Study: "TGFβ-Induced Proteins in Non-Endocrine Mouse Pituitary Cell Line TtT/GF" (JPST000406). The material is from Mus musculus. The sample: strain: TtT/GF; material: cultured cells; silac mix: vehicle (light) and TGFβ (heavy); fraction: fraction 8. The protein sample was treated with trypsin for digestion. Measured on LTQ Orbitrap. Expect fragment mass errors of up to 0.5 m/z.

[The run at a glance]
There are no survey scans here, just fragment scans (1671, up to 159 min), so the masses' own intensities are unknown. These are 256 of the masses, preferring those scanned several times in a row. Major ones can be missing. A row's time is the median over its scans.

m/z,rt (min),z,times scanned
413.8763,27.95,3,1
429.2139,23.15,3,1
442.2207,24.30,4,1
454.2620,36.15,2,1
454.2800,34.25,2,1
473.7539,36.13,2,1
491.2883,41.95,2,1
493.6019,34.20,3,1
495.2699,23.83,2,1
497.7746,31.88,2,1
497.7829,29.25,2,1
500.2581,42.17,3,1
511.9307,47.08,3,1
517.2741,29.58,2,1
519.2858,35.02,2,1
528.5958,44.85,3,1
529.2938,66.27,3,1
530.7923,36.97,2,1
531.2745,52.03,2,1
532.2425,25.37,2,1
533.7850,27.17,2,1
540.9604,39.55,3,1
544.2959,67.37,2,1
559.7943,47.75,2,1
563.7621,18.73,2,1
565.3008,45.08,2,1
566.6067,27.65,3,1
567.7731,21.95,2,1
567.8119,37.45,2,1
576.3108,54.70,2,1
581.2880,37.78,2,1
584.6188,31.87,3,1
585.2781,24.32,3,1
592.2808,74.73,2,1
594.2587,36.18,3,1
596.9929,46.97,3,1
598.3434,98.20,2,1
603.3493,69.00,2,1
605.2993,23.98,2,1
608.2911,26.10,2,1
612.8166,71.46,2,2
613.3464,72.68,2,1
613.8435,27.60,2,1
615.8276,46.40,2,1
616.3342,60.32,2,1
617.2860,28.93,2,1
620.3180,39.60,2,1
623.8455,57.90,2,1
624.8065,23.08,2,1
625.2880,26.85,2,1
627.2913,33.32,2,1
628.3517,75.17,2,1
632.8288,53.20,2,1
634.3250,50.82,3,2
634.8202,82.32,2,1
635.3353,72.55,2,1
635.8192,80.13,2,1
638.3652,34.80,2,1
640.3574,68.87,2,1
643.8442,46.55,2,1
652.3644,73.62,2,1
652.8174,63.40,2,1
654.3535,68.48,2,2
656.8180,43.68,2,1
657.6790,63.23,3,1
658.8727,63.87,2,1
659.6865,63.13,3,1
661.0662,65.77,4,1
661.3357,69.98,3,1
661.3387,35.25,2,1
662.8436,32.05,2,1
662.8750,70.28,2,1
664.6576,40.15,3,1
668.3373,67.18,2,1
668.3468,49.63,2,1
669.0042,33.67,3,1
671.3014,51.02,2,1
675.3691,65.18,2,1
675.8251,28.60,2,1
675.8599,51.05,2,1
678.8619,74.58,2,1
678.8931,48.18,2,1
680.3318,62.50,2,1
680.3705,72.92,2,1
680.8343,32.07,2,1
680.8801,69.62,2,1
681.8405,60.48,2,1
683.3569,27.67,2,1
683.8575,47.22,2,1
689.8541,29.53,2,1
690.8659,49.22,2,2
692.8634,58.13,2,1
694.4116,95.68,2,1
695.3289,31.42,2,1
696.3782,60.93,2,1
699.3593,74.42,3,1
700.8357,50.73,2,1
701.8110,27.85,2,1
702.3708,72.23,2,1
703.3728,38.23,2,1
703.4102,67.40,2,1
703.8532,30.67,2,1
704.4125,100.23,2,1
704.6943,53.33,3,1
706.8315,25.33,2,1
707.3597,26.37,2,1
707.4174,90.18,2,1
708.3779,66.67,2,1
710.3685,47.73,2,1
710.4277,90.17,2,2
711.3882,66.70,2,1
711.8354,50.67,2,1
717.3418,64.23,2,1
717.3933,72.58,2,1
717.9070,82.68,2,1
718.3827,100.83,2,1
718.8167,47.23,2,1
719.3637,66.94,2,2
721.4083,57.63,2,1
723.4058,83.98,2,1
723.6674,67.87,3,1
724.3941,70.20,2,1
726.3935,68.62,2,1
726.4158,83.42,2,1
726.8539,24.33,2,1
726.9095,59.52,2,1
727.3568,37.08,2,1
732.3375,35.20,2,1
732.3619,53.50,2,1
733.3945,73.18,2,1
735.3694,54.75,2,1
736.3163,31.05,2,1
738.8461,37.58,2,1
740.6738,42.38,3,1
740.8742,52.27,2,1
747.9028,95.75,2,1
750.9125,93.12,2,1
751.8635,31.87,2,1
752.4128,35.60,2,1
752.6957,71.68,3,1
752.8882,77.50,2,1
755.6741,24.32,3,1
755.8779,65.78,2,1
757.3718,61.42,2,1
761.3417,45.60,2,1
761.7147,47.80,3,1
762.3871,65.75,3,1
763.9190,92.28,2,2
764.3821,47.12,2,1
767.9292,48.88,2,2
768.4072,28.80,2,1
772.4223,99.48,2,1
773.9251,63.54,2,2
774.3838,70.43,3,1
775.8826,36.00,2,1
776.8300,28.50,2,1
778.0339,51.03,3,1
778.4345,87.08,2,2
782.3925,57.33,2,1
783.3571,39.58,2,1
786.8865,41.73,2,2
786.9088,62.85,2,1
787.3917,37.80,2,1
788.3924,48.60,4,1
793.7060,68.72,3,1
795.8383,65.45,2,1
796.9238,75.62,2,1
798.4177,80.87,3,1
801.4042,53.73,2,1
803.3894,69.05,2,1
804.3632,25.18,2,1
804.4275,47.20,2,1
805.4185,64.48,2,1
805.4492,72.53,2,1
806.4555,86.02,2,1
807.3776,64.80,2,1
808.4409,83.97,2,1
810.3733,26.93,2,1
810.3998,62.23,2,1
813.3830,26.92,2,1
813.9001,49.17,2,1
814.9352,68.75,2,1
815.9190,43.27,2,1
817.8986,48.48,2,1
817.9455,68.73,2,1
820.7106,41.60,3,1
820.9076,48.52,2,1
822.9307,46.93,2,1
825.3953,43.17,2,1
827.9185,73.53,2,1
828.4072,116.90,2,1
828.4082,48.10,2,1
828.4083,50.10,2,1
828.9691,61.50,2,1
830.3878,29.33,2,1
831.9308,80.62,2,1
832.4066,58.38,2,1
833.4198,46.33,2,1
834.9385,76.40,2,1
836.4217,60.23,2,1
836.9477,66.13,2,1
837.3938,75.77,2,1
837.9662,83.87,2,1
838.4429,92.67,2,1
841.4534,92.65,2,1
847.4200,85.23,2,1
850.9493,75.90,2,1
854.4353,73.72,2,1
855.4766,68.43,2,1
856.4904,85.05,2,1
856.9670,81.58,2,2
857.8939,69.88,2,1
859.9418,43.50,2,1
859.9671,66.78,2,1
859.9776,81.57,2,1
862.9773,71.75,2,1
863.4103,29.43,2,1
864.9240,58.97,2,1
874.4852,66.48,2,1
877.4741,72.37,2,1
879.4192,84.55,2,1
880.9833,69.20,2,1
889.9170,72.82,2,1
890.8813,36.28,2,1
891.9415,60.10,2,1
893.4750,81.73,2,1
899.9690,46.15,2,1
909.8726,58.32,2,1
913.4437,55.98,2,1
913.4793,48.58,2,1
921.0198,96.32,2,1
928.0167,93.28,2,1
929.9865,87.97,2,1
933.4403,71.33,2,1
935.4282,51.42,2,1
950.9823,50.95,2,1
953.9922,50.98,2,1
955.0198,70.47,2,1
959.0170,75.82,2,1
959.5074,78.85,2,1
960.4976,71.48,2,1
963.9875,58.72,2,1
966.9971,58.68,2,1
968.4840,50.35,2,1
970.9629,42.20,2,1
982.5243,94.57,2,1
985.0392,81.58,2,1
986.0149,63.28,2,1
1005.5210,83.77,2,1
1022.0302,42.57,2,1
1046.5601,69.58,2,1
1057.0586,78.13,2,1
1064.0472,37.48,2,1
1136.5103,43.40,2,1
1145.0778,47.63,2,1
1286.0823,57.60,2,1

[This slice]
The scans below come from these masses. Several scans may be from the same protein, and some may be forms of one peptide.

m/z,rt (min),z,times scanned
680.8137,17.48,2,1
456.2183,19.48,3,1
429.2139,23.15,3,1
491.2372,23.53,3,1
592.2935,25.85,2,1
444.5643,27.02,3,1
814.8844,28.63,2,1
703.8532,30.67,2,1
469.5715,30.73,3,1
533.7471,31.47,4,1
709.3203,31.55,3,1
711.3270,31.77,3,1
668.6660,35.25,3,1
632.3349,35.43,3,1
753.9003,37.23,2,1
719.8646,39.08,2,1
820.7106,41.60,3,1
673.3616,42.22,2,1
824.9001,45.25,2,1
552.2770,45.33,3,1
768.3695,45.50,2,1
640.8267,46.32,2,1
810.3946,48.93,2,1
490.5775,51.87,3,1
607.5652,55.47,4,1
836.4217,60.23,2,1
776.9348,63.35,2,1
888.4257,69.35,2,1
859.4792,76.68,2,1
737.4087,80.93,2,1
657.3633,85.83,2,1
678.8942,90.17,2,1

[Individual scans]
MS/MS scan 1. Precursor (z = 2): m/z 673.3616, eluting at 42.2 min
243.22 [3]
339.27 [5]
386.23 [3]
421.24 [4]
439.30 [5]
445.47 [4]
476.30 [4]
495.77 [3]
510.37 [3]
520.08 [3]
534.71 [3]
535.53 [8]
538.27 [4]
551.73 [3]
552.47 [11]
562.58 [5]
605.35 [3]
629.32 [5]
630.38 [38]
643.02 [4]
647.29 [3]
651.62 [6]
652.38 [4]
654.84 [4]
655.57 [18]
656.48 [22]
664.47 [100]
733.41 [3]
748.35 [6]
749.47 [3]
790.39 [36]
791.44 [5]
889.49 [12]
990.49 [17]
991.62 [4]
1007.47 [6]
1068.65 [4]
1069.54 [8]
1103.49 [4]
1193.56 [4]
Fragment matches: b2+ at 243.22; y2+ at 339.27; b4-H2O+ at 439.30; y7++ at 445.47; y3+ at 476.30; b5-H2O+ at 538.27; y9++ at 552.47; y4+ at 605.35; precursor-H2O++ at 664.47; y5+ at 733.41; y6+ at 790.39; y6+ M+1 at 791.44; y7+ at 889.49; y8+ at 990.49; y8+ M+1 at 991.62; b9+ at 1007.47; y9+ at 1103.49; b10+ at 1193.56
Best match: ELLTVGQEHWK[Label:13C(6)] (0.99)
Protein: Sorting nexin-9 (Snx9, Q91VH2)

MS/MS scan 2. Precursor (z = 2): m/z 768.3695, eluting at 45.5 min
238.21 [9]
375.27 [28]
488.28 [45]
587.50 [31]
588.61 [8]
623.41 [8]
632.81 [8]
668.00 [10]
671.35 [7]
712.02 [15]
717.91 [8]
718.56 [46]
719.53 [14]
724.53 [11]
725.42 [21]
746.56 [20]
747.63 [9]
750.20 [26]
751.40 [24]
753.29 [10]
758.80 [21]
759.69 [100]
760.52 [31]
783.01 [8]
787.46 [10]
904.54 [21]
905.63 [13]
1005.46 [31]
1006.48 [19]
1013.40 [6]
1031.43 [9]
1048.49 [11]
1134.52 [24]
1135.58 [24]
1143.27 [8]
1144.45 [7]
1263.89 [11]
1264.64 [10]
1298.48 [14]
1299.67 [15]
Fragment matches: y2+ at 238.21; y3+ at 375.27; y4+ at 488.28; y5+ at 587.50; y5+ M+1 at 588.61; y10-H2O++ at 623.41; y10++ at 632.81; y11++ at 668.00; y6+ at 718.56; y6+ M+1 at 719.53; precursor-H2O++ at 759.69; y7+ at 904.54; y7+ M+1 at 905.63; y8+ at 1005.46; y8+ M+1 at 1006.48; b9-NH3+ at 1031.43; b9+ at 1048.49; y9+ at 1134.52; y10+ at 1263.89; b11+ at 1298.48
Best match: NSAEETWMVIHGR[Label:13C(6)] (0.99)
Protein: Cytochrome b5 type B (Cyb5b, Q9CQX2)

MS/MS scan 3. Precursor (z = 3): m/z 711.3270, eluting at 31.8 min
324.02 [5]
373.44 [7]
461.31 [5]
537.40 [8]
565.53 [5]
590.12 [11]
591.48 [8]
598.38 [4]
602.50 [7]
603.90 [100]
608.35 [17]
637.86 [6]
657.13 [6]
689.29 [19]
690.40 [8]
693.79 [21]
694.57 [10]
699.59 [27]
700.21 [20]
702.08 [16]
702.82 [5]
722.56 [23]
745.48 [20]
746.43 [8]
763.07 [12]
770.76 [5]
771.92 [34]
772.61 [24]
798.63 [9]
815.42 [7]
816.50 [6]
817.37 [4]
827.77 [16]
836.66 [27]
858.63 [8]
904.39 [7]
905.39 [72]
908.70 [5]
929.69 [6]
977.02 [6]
Fragment matches: b2+ at 324.02; y6++ at 373.44; b3+ at 461.31; y4+ at 537.40; y10++ at 565.53; b4+ at 590.12; y5-NH3+ at 591.48; y16+++ at 603.90; y5+ at 608.35; b11++ at 637.86; b5+ at 689.29; b5+ M+1 at 690.40; y12++ at 693.79; y13++ at 722.56; y6+ at 745.48; b13++ or y14-H2O++ at 763.07; y14++ at 771.92; b14++ at 798.63; a7+ at 815.42; y15++ at 836.66; y7+ at 858.63; y16++ at 905.39; y8+ at 929.69
Best match: YC[Carbamidomethyl]HEVGPC[Carbamidomethyl]AEALHAQVER[Label:13C(6)] (0.99)
Protein: Myb-binding protein 1A (Mybbp1a, Q7TPV4)

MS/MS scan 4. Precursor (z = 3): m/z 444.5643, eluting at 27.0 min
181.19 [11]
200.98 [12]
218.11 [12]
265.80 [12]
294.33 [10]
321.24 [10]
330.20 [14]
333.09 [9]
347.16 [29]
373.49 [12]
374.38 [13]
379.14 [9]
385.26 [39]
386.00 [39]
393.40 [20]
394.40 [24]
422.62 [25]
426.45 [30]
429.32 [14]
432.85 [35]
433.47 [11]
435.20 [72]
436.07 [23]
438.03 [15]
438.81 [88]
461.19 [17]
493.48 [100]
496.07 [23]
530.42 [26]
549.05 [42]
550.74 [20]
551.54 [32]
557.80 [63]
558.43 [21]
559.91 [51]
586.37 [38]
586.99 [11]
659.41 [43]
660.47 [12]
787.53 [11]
Fragment matches: y1+ at 181.19; b2+ at 218.11; y4++ at 265.80; y2+ at 294.33; y5++ at 330.20; b3+ at 347.16; y3+ at 393.40; y6++ at 394.40; precursor-H2O+++ at 438.81; y8++ at 493.48; y4+ at 530.42; y9++ at 557.80; y10++ at 586.37; y5+ at 659.41; y5+ M+1 at 660.47; y6+ at 787.53
Best match: C[Carbamidomethyl]GEVVQEHVIR[Label:13C(6)] (0.99)
Protein: Filamin-binding LIM protein 1 (Fblim1, Q71FD7)

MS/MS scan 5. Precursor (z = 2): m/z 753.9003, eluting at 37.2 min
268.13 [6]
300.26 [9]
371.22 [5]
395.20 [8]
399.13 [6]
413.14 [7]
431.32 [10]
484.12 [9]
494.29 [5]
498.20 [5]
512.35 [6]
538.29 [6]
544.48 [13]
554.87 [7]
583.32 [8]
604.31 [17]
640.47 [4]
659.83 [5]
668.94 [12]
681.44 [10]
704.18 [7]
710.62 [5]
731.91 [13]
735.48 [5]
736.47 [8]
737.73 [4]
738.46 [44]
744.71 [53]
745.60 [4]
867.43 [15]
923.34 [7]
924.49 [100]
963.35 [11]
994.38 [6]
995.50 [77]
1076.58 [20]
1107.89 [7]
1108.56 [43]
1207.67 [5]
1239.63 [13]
Fragment matches: y2+ at 268.13; b3+ at 300.26; a4+ at 371.22; b4+ at 399.13; y3-H2O+ at 413.14; y3+ at 431.32; b5-H2O+ at 494.29; y9++ at 498.20; b5+ at 512.35; y4+ at 544.48; y10++ at 554.87; b6+ at 583.32; y11++ at 604.31; b7+ at 640.47; y12-H2O++ at 659.83; y12++ at 668.94; y5+ at 681.44; y6+ at 738.46; precursor-H2O++ at 744.71; y7+ at 867.43; y8+ at 924.49; b10+ at 963.35; y9+ at 995.50; b11+ at 1076.58; y10+ at 1108.56; y11+ at 1207.67; b12+ at 1239.63
Best match: VAEVLAGEGHLYSR[Label:13C(6)] (0.99)
Protein: Fatty acid synthase (Fasn, P19096)

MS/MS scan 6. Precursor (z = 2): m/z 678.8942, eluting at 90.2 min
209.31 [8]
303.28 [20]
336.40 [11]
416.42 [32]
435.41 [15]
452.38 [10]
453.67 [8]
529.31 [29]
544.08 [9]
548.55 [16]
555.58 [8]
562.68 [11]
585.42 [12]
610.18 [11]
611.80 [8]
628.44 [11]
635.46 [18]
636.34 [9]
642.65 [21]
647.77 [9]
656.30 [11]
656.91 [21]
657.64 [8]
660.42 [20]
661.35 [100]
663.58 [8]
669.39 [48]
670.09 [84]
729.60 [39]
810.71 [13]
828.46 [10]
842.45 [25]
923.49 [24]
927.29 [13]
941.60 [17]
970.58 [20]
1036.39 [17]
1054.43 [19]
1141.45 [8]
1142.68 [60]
Fragment matches: y3+ at 303.28; y4+ at 416.42; y5+ at 529.31; b6+ at 628.44; y6+ at 642.65; precursor-H2O++ at 670.09; y7+ at 729.60; b8+ at 828.46; y8+ at 842.45; b9-H2O+ at 923.49; b9+ at 941.60; y9+ at 970.58; y11+ at 1142.68
Best match: TLGDQLSLLLGAR (0.99)
Protein: C-type mannose receptor 2 (Mrc2, Q64449)

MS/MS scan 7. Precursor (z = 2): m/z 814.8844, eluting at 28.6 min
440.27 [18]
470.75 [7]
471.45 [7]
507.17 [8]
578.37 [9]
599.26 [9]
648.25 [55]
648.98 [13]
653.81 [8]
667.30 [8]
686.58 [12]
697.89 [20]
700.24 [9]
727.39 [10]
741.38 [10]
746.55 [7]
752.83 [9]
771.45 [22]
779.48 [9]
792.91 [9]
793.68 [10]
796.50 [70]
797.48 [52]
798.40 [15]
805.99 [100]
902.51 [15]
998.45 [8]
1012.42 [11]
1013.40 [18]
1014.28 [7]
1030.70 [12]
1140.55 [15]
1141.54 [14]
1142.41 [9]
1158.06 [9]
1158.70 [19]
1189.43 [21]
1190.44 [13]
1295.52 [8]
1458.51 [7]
Fragment matches: y4+ at 440.27; b4+ at 471.45; b5+ at 599.26; y11++ at 648.25; y6+ at 686.58; y12++ at 697.89; b6+ at 727.39; y13++ at 741.38; b7-H2O+ at 796.50; precursor-H2O++ at 805.99; y8+ at 902.51; y9+ at 1030.70; y10-H2O+ at 1140.55; y10+ at 1158.70; b10+ at 1189.43; b10+ M+1 at 1190.44; y11+ at 1295.52; b13-H2O+ at 1458.51
Best match: FSVHQQSEMDTSVK[Label:13C(6)] (0.99)
Protein: Integrin alpha-V (Itgav, P43406)

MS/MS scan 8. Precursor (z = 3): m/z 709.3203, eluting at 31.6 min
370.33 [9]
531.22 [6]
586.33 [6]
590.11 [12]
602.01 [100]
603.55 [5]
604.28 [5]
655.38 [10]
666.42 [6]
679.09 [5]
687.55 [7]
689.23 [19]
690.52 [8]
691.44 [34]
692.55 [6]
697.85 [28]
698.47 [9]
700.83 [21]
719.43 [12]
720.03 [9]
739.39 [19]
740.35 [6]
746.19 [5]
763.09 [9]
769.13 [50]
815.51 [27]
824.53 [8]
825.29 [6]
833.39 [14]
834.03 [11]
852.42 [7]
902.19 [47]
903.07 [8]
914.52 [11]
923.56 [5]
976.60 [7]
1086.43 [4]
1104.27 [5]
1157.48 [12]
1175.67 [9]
Relative to scan 3, the neutral mass is about 6.02 Da lighter. Shared peaks include scan 3's b4+ and b5+. Moved by the same mass, divided by the ion's charge: that scan's y4+ to 531.22, y6+ to 739.39, y6++ to 370.33, y7+ to 852.42, y8+ to 923.56.
Fragment matches: y6++ at 370.33; y4+ at 531.22; b4+ at 590.11; b5+ at 689.23; y13++ at 719.43; y6+ at 739.39; y6+ M+1 at 740.35; b6+ at 746.19; b13++ at 763.09; y14++ at 769.13; y15-H2O++ at 824.53; y15++ at 833.39; y7+ at 852.42; y16++ at 902.19; y8+ at 923.56; b17++ at 976.60
Best match: YC[Carbamidomethyl]HEVGPC[Carbamidomethyl]AEALHAQVER (0.99)
Protein: Myb-binding protein 1A (Mybbp1a, Q7TPV4)

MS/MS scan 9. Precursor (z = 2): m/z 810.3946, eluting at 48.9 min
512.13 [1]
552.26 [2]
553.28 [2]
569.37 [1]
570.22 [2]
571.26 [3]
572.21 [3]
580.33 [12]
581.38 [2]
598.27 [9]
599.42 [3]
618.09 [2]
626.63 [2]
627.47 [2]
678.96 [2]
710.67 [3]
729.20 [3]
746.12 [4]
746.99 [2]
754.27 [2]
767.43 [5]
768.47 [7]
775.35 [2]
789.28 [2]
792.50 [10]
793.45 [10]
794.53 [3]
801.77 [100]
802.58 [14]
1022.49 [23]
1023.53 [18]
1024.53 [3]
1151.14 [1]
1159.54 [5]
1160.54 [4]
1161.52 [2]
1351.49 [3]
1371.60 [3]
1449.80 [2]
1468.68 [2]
Fragment matches: y9-H2O++ at 571.26; y9++ or b5-H2O+ at 580.33; b5+ at 598.27; b5+ M+1 at 599.42; y12++ at 746.12; precursor-H2O++ at 801.77; y8+ at 1022.49; y8+ M+1 at 1023.53; y9+ at 1159.54; y9+ M+1 at 1160.54
Best match: EAMEHPYFYTVVK[Label:13C(6)] (0.55)
Protein: Casein kinase II subunit alpha (Csnk2a1, Q60737), if the peptide is right

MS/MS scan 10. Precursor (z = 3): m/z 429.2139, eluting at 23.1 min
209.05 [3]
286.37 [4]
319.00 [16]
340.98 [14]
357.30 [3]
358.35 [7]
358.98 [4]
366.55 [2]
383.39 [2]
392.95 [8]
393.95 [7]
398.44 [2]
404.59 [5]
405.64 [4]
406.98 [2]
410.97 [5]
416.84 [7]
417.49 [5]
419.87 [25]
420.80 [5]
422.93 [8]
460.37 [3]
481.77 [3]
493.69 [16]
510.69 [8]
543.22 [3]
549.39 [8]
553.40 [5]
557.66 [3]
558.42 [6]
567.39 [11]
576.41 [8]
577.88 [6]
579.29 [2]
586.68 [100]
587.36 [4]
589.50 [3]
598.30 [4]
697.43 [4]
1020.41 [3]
Fragment matches: b9+++ at 340.98; y4+ at 460.37; y8++ at 493.69; b9++ at 510.69; y9-H2O++ at 549.39; b10++ at 567.39; y10++ at 586.68; y5+ at 589.50; b6+ at 697.43; b9+ at 1020.41
Best match: IGEHMEEHGIK[Label:13C(6)] (0.99)
Protein: Thioredoxin reductase 1, cytoplasmic (Txnrd1, Q9JMH6)

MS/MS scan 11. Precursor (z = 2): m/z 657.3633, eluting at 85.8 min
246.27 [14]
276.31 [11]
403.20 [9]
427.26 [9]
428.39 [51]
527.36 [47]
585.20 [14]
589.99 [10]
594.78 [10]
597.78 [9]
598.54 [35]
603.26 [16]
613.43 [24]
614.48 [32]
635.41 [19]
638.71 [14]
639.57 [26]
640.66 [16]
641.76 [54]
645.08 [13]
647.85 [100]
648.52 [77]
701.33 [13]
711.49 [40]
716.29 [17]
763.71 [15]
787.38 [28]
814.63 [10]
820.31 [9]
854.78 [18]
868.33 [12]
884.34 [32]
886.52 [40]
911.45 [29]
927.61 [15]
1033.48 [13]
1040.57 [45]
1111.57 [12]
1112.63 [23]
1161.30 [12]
Fragment matches: a2+ at 246.27; b3+ at 403.20; y3+ at 428.39; y4+ at 527.36; b5-H2O+ at 585.20; y5+ at 598.54; b5+ at 603.26; precursor-H2O++ at 648.52; y6+ at 711.49; b6+ at 716.29; b7+ at 787.38; b8+ at 886.52; y8+ at 911.45; b9+ at 1033.48; y9+ at 1040.57
Best match: C[Carbamidomethyl]IESLIAVFQK[Label:13C(6)] (0.99)
Protein: Protein S100-A11 (S100a11, P50543)

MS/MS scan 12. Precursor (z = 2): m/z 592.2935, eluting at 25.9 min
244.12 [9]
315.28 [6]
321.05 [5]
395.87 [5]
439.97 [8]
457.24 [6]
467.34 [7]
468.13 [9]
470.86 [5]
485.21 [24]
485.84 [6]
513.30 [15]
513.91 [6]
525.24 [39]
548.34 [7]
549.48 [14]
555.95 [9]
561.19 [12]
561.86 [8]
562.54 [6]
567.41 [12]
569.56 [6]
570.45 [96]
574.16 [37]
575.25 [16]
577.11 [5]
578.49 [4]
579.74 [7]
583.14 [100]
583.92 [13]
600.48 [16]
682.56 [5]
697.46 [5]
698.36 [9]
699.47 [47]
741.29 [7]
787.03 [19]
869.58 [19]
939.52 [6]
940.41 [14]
Fragment matches: b2+ at 244.12; b3+ at 315.28; a5+ at 457.24; b5-H2O+ at 467.34; b5-NH3+ at 468.13; y9++ at 470.86; b5+ at 485.21; y4+ at 513.30; b6-NH3+ at 567.41; precursor-H2O++ at 583.14; y5+ at 600.48; y6+ at 699.47; y8+ at 869.58; y9+ at 940.41
Best match: NEAGIVSC[Carbamidomethyl]TAR[Label:13C(6)] (0.99)
Protein: Palladin (Palld, Q9ET54) (or a close relative)

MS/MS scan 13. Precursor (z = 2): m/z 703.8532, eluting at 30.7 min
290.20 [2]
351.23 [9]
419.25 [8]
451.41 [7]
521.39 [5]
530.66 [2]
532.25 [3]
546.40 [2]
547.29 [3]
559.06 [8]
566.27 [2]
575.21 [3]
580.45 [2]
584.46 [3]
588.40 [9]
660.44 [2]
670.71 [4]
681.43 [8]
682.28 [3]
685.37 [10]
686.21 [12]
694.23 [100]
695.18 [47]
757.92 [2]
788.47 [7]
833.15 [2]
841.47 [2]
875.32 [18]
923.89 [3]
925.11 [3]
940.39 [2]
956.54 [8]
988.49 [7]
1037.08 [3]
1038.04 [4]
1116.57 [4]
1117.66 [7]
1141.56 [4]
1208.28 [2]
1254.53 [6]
Fragment matches: b2+ at 290.20; y6++ at 351.23; b3+ at 419.25; y4+ at 451.41; b4+ at 532.25; y5+ at 588.40; y7+ at 788.47; y8+ at 875.32; b8+ at 956.54; y9+ at 988.49; y10+ at 1117.66; b10+ at 1141.56; b11+ at 1254.53
Best match: C[Carbamidomethyl]EELSSLHGQLK[Label:13C(6)] (0.99)
Protein: Ribosome-binding protein 1 (Rrbp1, Q99PL5)

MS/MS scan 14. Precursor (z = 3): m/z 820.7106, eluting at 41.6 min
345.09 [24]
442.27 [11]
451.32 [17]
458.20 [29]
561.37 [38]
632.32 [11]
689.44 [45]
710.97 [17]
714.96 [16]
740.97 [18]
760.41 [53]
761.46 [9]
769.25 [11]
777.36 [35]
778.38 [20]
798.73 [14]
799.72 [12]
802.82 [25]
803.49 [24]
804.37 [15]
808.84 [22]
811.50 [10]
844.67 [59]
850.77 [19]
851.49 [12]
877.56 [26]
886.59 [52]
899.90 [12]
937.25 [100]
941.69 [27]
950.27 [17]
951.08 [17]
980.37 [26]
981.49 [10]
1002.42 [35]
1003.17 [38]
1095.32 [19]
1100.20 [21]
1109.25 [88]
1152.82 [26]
Fragment matches: y7++ at 345.09; y5+ at 561.37; y6+ at 632.32; y7+ at 689.44; y14++ at 710.97; b15++ at 740.97; y8+ at 760.41; y8+ M+1 at 761.46; b16++ at 769.25; y17++ at 844.67; b17++ at 850.77; b18-H2O++ at 877.56; b18++ at 886.59; y19++ at 937.25; b20++ at 950.27; y10+ at 980.37; y10+ M+1 at 981.49; y20++ at 1002.42; y22++ at 1095.32; b23-H2O++ at 1100.20; b23++ at 1109.25; y23++ at 1152.82
Best match: GVDGQMGQGPIHSSEGYAGAPGYPK (0.99)
Protein: EMILIN-2 (Emilin2, Q8K482)

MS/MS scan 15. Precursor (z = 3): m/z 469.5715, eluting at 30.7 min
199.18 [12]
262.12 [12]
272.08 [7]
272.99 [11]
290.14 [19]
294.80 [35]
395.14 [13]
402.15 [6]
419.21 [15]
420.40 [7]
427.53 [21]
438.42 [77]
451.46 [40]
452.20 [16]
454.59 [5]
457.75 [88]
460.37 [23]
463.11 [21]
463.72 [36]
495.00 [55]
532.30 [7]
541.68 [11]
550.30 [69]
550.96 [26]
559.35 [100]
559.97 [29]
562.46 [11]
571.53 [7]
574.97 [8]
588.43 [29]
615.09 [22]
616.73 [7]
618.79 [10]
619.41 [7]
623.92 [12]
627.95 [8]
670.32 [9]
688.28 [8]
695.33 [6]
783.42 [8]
Fragment matches: y2+ at 290.14; y3-NH3+ at 402.15; y3+ at 419.21; b9++ at 438.42; y8++ at 463.11; precursor-H2O+++ at 463.72; b10++ at 495.00; y4+ at 532.30; b11-H2O++ at 550.30; b11++ at 559.35; b12++ at 616.73; y11++ at 618.79
Best match: GLTNPSPHALEDR (0.99)
Protein: Indoleamine 2,3-dioxygenase 2 (Ido2, Q8R0V5)

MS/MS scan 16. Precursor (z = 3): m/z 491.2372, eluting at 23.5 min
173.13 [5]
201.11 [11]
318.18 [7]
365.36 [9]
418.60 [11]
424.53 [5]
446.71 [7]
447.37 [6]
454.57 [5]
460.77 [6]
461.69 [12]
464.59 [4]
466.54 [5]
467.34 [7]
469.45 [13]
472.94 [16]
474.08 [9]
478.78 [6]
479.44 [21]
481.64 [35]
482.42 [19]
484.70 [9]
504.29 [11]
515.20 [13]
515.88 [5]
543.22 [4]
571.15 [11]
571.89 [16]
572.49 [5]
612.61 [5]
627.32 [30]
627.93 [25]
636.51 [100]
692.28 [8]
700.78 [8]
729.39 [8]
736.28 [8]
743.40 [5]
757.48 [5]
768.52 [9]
Fragment matches: a2+ at 173.13; b2+ at 201.11; y2+ at 318.18; y6++ at 365.36; y7++ at 446.71; b8++ at 484.70; y4+ at 504.29; y8++ at 515.20; y9++ at 571.89; y10-H2O++ at 627.32; y10++ at 636.51; y11++ at 700.78; y6+ at 729.39; b6+ at 743.40
Best match: AEELHYPQGEHR[Label:13C(6)] (0.99)
Protein: Reticulocalbin-2 (Rcn2, Q8BP92)

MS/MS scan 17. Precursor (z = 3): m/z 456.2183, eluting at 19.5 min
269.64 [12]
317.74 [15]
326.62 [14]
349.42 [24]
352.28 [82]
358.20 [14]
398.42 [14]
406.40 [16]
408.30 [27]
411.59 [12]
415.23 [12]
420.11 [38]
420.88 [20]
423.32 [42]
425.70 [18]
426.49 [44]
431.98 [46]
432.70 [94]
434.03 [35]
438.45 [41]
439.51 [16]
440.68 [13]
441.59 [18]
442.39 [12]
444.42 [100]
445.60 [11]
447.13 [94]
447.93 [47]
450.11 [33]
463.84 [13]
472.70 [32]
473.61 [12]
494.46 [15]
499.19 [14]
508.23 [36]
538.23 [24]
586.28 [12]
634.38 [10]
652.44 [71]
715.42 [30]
Fragment matches: b6-H2O++ at 349.42; y3+ at 352.28; b6++ at 358.20; b8++ at 415.23; y4+ at 423.32; b9-H2O++ at 463.84; b9++ at 472.70; b10++ at 508.23; y5+ at 538.23; b5+ at 586.28; y7-H2O+ at 634.38; y7+ at 652.44; b6+ at 715.42
Best match: TTHFVEGGDAGNR[Label:13C(6)] (0.99)
Protein: Large ribosomal subunit protein uL30 (Rpl7, P14148)

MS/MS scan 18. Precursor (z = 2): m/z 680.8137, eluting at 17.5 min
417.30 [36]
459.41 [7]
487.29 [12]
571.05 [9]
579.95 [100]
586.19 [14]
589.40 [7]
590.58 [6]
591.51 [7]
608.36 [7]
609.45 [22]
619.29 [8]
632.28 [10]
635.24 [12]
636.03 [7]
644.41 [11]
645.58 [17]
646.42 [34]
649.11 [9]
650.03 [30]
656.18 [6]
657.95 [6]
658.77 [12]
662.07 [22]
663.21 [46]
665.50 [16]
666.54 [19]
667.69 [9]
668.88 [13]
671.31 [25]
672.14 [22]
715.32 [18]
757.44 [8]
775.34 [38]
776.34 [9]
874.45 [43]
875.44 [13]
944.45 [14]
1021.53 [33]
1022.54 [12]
Relative to scan 17, this peptide measures about 6.02 Da lighter. Shared peaks include that scan's b6+. Moved by the same mass: scan 17's y4+ to 417.30, y7+ to 646.42.
Fragment matches: y4+ at 417.30; a4+ at 459.41; b4+ at 487.29; y11++ at 579.95; y6+ at 589.40; y7+ at 646.42; b6+ at 715.32; y8-H2O+ at 757.44; y8+ at 775.34; y8+ M+1 at 776.34; y9+ at 874.45; y9+ M+1 at 875.44; b9+ at 944.45; y10+ at 1021.53; y10+ M+1 at 1022.54
Best match: TTHFVEGGDAGNR (0.99)
Protein: Large ribosomal subunit protein uL30 (Rpl7, P14148)

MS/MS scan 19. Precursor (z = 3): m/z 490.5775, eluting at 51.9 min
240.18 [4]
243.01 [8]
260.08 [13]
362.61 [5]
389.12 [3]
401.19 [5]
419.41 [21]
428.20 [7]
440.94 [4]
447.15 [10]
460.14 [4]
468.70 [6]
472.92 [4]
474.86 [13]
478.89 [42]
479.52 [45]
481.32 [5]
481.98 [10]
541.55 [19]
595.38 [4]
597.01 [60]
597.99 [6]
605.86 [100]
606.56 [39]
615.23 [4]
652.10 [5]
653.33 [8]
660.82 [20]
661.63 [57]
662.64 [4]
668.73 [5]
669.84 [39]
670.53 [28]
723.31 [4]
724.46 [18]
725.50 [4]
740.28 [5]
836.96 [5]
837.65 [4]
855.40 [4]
Fragment matches: b2-NH3+ at 243.01; b2+ at 260.08; y6++ at 362.61; b3+ at 389.12; y3+ at 401.19; y7-H2O++ at 419.41; y7++ at 428.20; y11+++ at 447.15; y9++ at 541.55; y10++ at 605.86; b5+ at 615.23; y5+ at 653.33; y11-H2O++ at 660.82; y11++ at 669.84; y6+ at 724.46; y6+ M+1 at 725.50; y7+ at 855.40
Best match: MQELLMAHDFTK[Label:13C(6)] (0.99)
Protein: EH domain-containing protein 2 (Ehd2, Q8BH64)

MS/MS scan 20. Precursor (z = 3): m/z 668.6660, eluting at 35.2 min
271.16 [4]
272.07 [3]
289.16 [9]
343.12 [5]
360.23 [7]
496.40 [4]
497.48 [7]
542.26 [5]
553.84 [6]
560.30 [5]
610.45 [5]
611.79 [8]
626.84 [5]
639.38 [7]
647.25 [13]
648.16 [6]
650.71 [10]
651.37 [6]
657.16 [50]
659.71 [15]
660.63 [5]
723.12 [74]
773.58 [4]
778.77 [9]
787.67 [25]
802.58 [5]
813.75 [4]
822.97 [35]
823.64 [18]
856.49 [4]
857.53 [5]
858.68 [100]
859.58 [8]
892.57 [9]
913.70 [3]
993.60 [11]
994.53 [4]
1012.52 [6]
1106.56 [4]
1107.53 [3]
Fragment matches: b2-H2O+ at 271.16; b2+ at 289.16; b3-NH3+ at 343.12; b3+ at 360.23; y4+ at 496.40; b5-H2O+ at 542.26; y10++ at 553.84; b5+ at 560.30; y11++ at 610.45; b6-H2O+ at 639.38; b6+ at 657.16; y13++ at 723.12; y14-H2O++ at 778.77; y14++ at 787.67; y15++ at 822.97; y16++ at 858.68; y8+ at 892.57; y17-H2O++ at 913.70; y9+ at 993.60; y10+ at 1106.56; y10+ M+1 at 1107.53
Best match: C[Carbamidomethyl]QAAEPQIITGSHDTTIR[Label:13C(6)] (0.99)
Protein: Pleiotropic regulator 1 (Plrg1, Q922V4)

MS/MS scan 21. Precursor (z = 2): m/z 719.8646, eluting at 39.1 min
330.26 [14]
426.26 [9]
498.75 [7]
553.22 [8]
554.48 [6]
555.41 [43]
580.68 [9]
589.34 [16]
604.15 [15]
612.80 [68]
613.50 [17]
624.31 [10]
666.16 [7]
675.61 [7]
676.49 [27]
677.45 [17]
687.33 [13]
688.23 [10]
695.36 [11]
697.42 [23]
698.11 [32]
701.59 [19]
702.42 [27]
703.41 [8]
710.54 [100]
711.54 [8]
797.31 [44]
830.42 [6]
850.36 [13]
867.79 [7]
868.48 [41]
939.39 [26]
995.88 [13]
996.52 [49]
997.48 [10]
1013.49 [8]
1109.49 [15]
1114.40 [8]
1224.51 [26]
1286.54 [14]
Fragment matches: b3+ at 330.26; y4+ at 426.26; y10++ at 498.75; b6-H2O+ at 553.22; y11++ at 555.41; y5+ at 589.34; y12++ at 612.80; b7-H2O+ at 624.31; b8-H2O+ at 695.36; precursor-H2O++ at 710.54; y7+ at 797.31; b9+ at 850.36; y8+ at 868.48; y9+ at 939.39; y10+ at 996.52; y10+ M+1 at 997.48; b10+ at 1013.49; y11+ at 1109.49; b11+ at 1114.40; y12+ at 1224.51; b13+ at 1286.54
Best match: TIDLGAAAHYTGDK[Label:13C(6)] (0.99)
Protein: Clathrin interactor 1 (Clint1, Q99KN9)

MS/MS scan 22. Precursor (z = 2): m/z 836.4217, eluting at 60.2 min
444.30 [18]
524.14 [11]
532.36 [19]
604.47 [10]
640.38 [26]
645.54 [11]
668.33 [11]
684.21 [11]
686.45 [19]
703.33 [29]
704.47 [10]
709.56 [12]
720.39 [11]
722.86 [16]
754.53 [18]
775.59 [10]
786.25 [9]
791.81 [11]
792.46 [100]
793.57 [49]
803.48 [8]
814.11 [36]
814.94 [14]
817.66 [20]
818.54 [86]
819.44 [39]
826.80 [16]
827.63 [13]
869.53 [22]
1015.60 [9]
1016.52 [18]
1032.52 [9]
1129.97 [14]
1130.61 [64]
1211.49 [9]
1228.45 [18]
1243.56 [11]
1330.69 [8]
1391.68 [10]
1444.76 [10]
Fragment matches: y3+ at 444.30; y5+ at 640.38; y12++ at 722.86; y6+ at 754.53; b7+ at 803.48; y7+ at 869.53; y8+ at 1016.52; b9+ at 1032.52; y9+ at 1130.61; y10+ at 1243.56; y11+ at 1330.69; b12+ at 1391.68; y12+ at 1444.76
Best match: NINSINFDNPVYQK[Label:13C(6)] (0.99)
Protein: Low-density lipoprotein receptor (Ldlr, P35951)

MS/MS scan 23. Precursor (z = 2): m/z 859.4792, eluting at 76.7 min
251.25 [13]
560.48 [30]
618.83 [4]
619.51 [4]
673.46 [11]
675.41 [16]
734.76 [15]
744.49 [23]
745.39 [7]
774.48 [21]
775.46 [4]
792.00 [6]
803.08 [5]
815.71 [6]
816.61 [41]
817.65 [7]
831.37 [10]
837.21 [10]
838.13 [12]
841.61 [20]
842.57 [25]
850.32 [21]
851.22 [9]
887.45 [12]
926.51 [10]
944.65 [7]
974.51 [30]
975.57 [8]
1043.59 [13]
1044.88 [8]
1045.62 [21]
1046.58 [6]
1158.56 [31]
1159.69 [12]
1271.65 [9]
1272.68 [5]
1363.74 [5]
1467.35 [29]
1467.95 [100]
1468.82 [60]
Fragment matches: b2+ at 251.25; b5+ or y4+ at 560.48; b6+ at 673.46; y5+ at 675.41; y13++ at 734.76; b7+ at 744.49; b7+ M+1 at 745.39; y6+ at 774.48; y6+ M+1 at 775.46; y14++ at 803.08; b8+ at 831.37; precursor-H2O++ at 850.32; y7+ at 887.45; b9-H2O+ at 926.51; b9+ at 944.65; y8+ at 974.51; y8+ M+1 at 975.57; b10+ at 1043.59; y9+ at 1045.62; y9+ M+1 at 1046.58; y10+ at 1158.56; y10+ M+1 at 1159.69; y11+ at 1271.65; y11+ M+1 at 1272.68; y13+ at 1467.95; y13+ M+1 at 1468.82
Best match: LHPVILASIVDSYER[Label:13C(6)] (0.99)
Protein: Eukaryotic translation initiation factor 3 subunit F (Eif3f, Q9DCH4)

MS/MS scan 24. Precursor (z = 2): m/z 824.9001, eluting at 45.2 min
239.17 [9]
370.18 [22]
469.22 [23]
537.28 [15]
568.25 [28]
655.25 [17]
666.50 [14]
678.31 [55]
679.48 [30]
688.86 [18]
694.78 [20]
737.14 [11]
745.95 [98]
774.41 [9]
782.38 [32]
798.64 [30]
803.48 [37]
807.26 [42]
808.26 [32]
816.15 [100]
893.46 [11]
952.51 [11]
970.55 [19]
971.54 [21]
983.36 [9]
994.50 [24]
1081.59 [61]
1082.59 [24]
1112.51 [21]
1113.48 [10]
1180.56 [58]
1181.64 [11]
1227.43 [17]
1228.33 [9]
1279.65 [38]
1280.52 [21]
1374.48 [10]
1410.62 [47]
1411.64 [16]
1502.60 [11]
Fragment matches: b2+ at 239.17; b3+ at 370.18; b4+ at 469.22; y4+ at 537.28; b5+ at 568.25; b6+ at 655.25; y13++ at 774.41; precursor-H2O++ at 816.15; b9+ at 983.36; y8+ at 994.50; y9+ at 1081.59; y9+ M+1 at 1082.59; b10+ at 1112.51; b10+ M+1 at 1113.48; y10+ at 1180.56; y10+ M+1 at 1181.64; b11+ at 1227.43; b11+ M+1 at 1228.33; y11+ at 1279.65; y11+ M+1 at 1280.52; b12+ at 1374.48; y12+ at 1410.62; y12+ M+1 at 1411.64; b13+ at 1502.60
Best match: THMVVSNTLEDFQK (0.99)
Protein: Bifunctional glutamate/proline--tRNA ligase (Eprs1, Q8CGC7)

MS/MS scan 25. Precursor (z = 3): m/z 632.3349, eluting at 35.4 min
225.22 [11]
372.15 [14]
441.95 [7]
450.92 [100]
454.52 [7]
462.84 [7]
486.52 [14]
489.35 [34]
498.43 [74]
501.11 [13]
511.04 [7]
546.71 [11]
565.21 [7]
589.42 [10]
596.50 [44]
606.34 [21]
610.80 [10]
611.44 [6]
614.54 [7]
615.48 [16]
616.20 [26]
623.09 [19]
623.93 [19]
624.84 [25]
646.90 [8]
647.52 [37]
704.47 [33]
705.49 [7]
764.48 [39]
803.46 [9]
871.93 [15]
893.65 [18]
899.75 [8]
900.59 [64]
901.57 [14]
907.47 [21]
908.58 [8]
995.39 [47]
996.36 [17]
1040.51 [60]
Fragment matches: y9-H2O++ at 441.95; y9++ at 450.92; b9++ at 462.84; y10++ at 486.52; b10-H2O++ at 489.35; b10++ at 498.43; b11++ at 546.71; b12++ at 596.50; b6+ at 611.44; b13++ at 624.84; y6+ at 647.52; y7+ at 704.47; y7+ M+1 at 705.49; y8+ at 803.46; b18++ at 871.93; y9+ at 900.59; y9+ M+1 at 901.57; b10+ at 995.39; b10+ M+1 at 996.36
Best match: LTHGDSPSEAPVGPLGQVK[Label:13C(6)] (0.90)
Protein: Extended synaptotagmin-1 (Esyt1, Q3U7R1)

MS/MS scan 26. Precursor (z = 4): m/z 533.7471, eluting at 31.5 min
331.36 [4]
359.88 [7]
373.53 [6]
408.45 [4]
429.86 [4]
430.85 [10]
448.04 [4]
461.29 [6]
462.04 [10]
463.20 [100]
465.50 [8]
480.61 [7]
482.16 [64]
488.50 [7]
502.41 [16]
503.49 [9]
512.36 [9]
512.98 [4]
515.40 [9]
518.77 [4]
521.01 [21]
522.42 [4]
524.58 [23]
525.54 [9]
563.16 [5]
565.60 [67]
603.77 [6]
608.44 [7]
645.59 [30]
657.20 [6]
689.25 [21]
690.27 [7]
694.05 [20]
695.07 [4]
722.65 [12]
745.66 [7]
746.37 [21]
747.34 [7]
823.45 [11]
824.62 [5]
Same neutral mass as scan 3, in a different charge state and at about the same time. Recurring here: that scan's b3+, b5+, y5+, y6+, y10++, y12++ and y13++.
Fragment matches: y7++ at 429.86; y11+++ at 430.85; b3+ at 461.29; y12+++ at 463.20; y8++ at 465.50; y13+++ at 482.16; b8++ at 502.41; y14+++ at 515.40; y9-H2O++ at 521.01; y10++ at 565.60; y5+ at 608.44; y11++ at 645.59; b5+ at 689.25; b5+ M+1 at 690.27; y12++ at 694.05; y13++ at 722.65; y6+ at 745.66; b6+ at 746.37; b6+ M+1 at 747.34
Best match: YC[Carbamidomethyl]HEVGPC[Carbamidomethyl]AEALHAQVER[Label:13C(6)] (0.99)
Protein: Myb-binding protein 1A (Mybbp1a, Q7TPV4)

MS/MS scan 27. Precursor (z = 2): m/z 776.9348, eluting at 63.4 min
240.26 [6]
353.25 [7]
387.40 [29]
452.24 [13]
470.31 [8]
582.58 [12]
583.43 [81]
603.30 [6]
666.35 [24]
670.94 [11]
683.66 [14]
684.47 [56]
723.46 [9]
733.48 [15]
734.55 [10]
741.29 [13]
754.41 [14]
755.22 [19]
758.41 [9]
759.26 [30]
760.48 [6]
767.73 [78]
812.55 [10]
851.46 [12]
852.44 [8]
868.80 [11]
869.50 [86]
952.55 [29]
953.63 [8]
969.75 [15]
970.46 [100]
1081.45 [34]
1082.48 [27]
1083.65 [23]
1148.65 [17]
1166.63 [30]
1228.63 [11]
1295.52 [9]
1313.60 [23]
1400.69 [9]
Fragment matches: y2+ at 240.26; y3+ at 387.40; b4-H2O+ at 452.24; b4+ at 470.31; y5+ at 583.43; b6-H2O+ or y6-H2O+ at 666.35; y12++ at 670.94; y6+ or b6+ at 684.47; b7-H2O+ at 723.46; precursor-H2O++ at 767.73; y7+ at 812.55; b8-H2O+ or y8-H2O+ at 851.46; y8+ at 869.50; b9-H2O+ or y9-H2O+ at 952.55; y9+ at 970.46; y10+ at 1083.65; b11-H2O+ at 1148.65; b11+ at 1166.63; b12+ at 1313.60; b13+ at 1400.69
Best match: VLEQLTGQTPVFSK[Label:13C(6)] (0.99)
Protein: Large ribosomal subunit protein uL5 (Rpl11, Q9CXW4)

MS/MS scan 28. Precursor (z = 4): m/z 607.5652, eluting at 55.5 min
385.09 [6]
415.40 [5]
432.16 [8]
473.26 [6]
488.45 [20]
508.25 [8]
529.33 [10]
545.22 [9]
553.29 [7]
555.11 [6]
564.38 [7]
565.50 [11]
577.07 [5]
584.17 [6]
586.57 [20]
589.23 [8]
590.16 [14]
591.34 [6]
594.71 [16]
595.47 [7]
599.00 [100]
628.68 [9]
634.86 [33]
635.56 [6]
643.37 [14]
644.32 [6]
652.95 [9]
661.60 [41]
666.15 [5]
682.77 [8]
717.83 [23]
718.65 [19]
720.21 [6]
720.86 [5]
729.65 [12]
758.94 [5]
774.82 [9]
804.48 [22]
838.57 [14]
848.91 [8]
Fragment matches: y3+ at 415.40; b4-H2O+ at 508.25; y4+ at 529.33; y17+++ at 634.86; y5+ at 643.37; y5+ M+1 at 644.32; y12++ at 661.60; y13++ at 717.83; y19+++ at 729.65; y14++ at 774.82; y15++ at 838.57
Best match: QLFHPEQLITGK[Label:13C(6)]EDAANNYAR[Label:13C(6)] (0.90)
Protein: Tubulin alpha-1A chain (Tuba1a, P68369) (or a close relative)

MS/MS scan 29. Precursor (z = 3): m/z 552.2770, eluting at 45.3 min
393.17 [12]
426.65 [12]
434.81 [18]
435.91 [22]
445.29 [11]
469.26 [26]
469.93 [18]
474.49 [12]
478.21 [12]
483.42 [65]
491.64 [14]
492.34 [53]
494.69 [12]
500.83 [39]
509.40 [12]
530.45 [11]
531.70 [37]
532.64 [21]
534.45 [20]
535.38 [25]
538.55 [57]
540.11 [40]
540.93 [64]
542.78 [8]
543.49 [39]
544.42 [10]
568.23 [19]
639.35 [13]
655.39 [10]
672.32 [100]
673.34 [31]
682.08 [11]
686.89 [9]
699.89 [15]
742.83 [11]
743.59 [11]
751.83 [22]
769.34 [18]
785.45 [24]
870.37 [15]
Fragment matches: y6++ at 393.17; b8++ at 435.91; b4+ at 469.26; b9-H2O++ at 483.42; b9++ at 492.34; y8++ at 500.83; b5+ at 568.23; y5+ at 672.32; y5+ M+1 at 673.34; b13++ at 751.83; b7+ at 769.34; y6+ at 785.45; b8+ at 870.37
Best match: THMVVSNTLEDFQK[Label:13C(6)] (0.99)
Protein: Bifunctional glutamate/proline--tRNA ligase (Eprs1, Q8CGC7)

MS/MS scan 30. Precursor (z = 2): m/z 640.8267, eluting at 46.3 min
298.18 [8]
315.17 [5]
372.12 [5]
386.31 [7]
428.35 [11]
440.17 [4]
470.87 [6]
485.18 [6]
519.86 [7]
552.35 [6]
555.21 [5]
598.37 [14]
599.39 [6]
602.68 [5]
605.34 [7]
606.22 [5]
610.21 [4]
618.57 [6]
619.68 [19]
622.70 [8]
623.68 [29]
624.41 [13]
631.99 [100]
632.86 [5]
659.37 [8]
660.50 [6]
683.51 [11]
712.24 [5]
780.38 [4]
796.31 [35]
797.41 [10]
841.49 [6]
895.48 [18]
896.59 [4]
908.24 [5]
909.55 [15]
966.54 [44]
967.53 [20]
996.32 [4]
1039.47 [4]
Fragment matches: b2-NH3+ at 298.18; b2+ at 315.17; b3+ at 386.31; y3+ at 440.17; b4+ at 485.18; y4+ at 555.21; b5+ at 598.37; b5+ M+1 at 599.39; precursor-H2O++ at 631.99; y5+ at 683.51; y6+ at 796.31; y6+ M+1 at 797.41; b7+ at 841.49; y7+ at 895.48; y7+ M+1 at 896.59; y8+ at 966.54; y8+ M+1 at 967.53
Best match: WQAVLQDC[Carbamidomethyl]VR[Label:13C(6)] (0.99)
Protein: Protein Niban 2 (Niban2, Q8R1F1)

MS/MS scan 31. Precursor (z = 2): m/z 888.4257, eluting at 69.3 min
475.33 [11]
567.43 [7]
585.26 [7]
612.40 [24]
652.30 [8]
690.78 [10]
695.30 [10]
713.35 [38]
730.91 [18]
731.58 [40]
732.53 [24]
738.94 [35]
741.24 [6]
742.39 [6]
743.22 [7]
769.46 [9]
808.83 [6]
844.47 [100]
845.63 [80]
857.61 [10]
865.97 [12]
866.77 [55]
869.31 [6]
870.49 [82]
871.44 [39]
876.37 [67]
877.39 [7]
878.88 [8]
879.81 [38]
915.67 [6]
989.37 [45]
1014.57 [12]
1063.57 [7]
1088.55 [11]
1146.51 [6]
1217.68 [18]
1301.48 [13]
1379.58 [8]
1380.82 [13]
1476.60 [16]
Fragment matches: y3+ at 475.33; y4+ at 612.40; y5-H2O+ or y11++ at 695.30; y5+ at 713.35; y12++ at 738.94; b7-H2O+ at 769.46; y6+ at 876.37; y6+ M+1 at 877.39; precursor-H2O++ at 879.81; y7+ at 989.37; b9+ at 1063.57; y8+ at 1088.55; b10-H2O+ at 1146.51; y9+ at 1217.68; b11+ at 1301.48; y12+ at 1476.60
Best match: WLSGDEVIYTHWNR (0.99)
Protein: C-type mannose receptor 2 (Mrc2, Q64449)

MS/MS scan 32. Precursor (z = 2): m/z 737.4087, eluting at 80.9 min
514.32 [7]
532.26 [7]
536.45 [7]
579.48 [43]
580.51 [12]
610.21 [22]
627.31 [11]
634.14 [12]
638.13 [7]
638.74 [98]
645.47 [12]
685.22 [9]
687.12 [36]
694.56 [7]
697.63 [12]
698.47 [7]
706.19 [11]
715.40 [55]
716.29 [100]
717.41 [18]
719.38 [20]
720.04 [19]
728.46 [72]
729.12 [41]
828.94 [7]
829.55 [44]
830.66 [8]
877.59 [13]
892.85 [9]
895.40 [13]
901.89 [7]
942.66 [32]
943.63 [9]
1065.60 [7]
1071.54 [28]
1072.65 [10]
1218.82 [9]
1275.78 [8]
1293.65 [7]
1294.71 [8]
Fragment matches: b5-H2O+ at 514.32; b5+ at 532.26; y9++ at 536.45; y5+ at 579.48; y5+ M+1 at 580.51; y10++ at 610.21; b6-H2O+ at 627.31; y11++ at 638.74; b6+ at 645.47; y12++ at 687.12; y6+ at 716.29; y6+ M+1 at 717.41; precursor-H2O++ at 728.46; y7+ at 829.55; y7+ M+1 at 830.66; b8-H2O+ at 877.59; b8+ at 895.40; y8+ at 942.66; y8+ M+1 at 943.63; b10+ at 1065.60; y9+ at 1071.54; y9+ M+1 at 1072.65; y10+ at 1218.82; b12+ at 1293.65
Best match: TPGFEIIHGLLDR[Label:13C(6)] (0.99)
Protein: Phenylalanine--tRNA ligase beta subunit (Farsb, Q9WUA2)

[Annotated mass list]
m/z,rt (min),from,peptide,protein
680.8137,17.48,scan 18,TTHFVEGGDAGNR,Rpl7
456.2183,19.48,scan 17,TTHFVEGGDAGNR[Label:13C(6)],Rpl7
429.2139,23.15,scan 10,IGEHMEEHGIK[Label:13C(6)],Txnrd1
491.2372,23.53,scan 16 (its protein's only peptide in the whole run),AEELHYPQGEHR[Label:13C(6)],Rcn2 (rests on one peptide)
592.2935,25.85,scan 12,NEAGIVSC[Carbamidomethyl]TAR[Label:13C(6)],Palld (or a close relative)
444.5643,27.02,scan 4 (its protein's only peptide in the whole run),C[Carbamidomethyl]GEVVQEHVIR[Label:13C(6)],Fblim1 (rests on one peptide)
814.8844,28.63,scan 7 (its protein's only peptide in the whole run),FSVHQQSEMDTSVK[Label:13C(6)],Itgav (rests on one peptide)
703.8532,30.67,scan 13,C[Carbamidomethyl]EELSSLHGQLK[Label:13C(6)],Rrbp1
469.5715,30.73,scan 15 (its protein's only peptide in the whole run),GLTNPSPHALEDR,Ido2 (rests on one peptide)
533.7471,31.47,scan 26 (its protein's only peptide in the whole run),YC[Carbamidomethyl]HEVGPC[Carbamidomethyl]AEALHAQVER[Label:13C(6)],Mybbp1a (rests on one peptide)
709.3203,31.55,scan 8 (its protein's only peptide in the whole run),YC[Carbamidomethyl]HEVGPC[Carbamidomethyl]AEALHAQVER,Mybbp1a (rests on one peptide)
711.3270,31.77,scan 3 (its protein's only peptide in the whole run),YC[Carbamidomethyl]HEVGPC[Carbamidomethyl]AEALHAQVER[Label:13C(6)],Mybbp1a (rests on one peptide)
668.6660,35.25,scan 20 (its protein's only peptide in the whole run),C[Carbamidomethyl]QAAEPQIITGSHDTTIR[Label:13C(6)],Plrg1 (rests on one peptide)
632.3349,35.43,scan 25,LTHGDSPSEAPVGPLGQVK[Label:13C(6)],Esyt1
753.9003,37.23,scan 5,VAEVLAGEGHLYSR[Label:13C(6)],Fasn
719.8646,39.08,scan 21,TIDLGAAAHYTGDK[Label:13C(6)],Clint1
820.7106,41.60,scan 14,GVDGQMGQGPIHSSEGYAGAPGYPK,Emilin2
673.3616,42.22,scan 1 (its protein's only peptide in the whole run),ELLTVGQEHWK[Label:13C(6)],Snx9 (rests on one peptide)
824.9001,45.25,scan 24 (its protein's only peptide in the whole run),THMVVSNTLEDFQK,Eprs1 (rests on one peptide)
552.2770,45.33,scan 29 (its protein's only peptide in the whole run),THMVVSNTLEDFQK[Label:13C(6)],Eprs1 (rests on one peptide)
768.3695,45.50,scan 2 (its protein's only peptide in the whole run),NSAEETWMVIHGR[Label:13C(6)],Cyb5b (rests on one peptide)
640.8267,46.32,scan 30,WQAVLQDC[Carbamidomethyl]VR[Label:13C(6)],Niban2
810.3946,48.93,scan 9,EAMEHPYFYTVVK[Label:13C(6)] (uncertain),"Csnk2a1, if the peptide is right"
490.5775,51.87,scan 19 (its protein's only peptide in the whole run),MQELLMAHDFTK[Label:13C(6)],Ehd2 (rests on one peptide)
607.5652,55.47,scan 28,QLFHPEQLITGK[Label:13C(6)]EDAANNYAR[Label:13C(6)],Tuba1a (or a close relative)
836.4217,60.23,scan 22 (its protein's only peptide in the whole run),NINSINFDNPVYQK[Label:13C(6)],Ldlr (rests on one peptide)
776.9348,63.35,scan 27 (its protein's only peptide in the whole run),VLEQLTGQTPVFSK[Label:13C(6)],Rpl11 (rests on one peptide)
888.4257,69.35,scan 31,WLSGDEVIYTHWNR,Mrc2
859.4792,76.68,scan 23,LHPVILASIVDSYER[Label:13C(6)],Eif3f
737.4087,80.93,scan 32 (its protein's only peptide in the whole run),TPGFEIIHGLLDR[Label:13C(6)],Farsb (rests on one peptide)
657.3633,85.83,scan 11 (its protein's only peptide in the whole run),C[Carbamidomethyl]IESLIAVFQK[Label:13C(6)],S100a11 (rests on one peptide)
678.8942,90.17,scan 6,TLGDQLSLLLGAR,Mrc2

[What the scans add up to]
- Scans 6 and 31: 2 peptides of C-type mannose receptor 2 (Mrc2, Q64449). These scans cover residues 124-136 and 594-607 of its 1479 residues.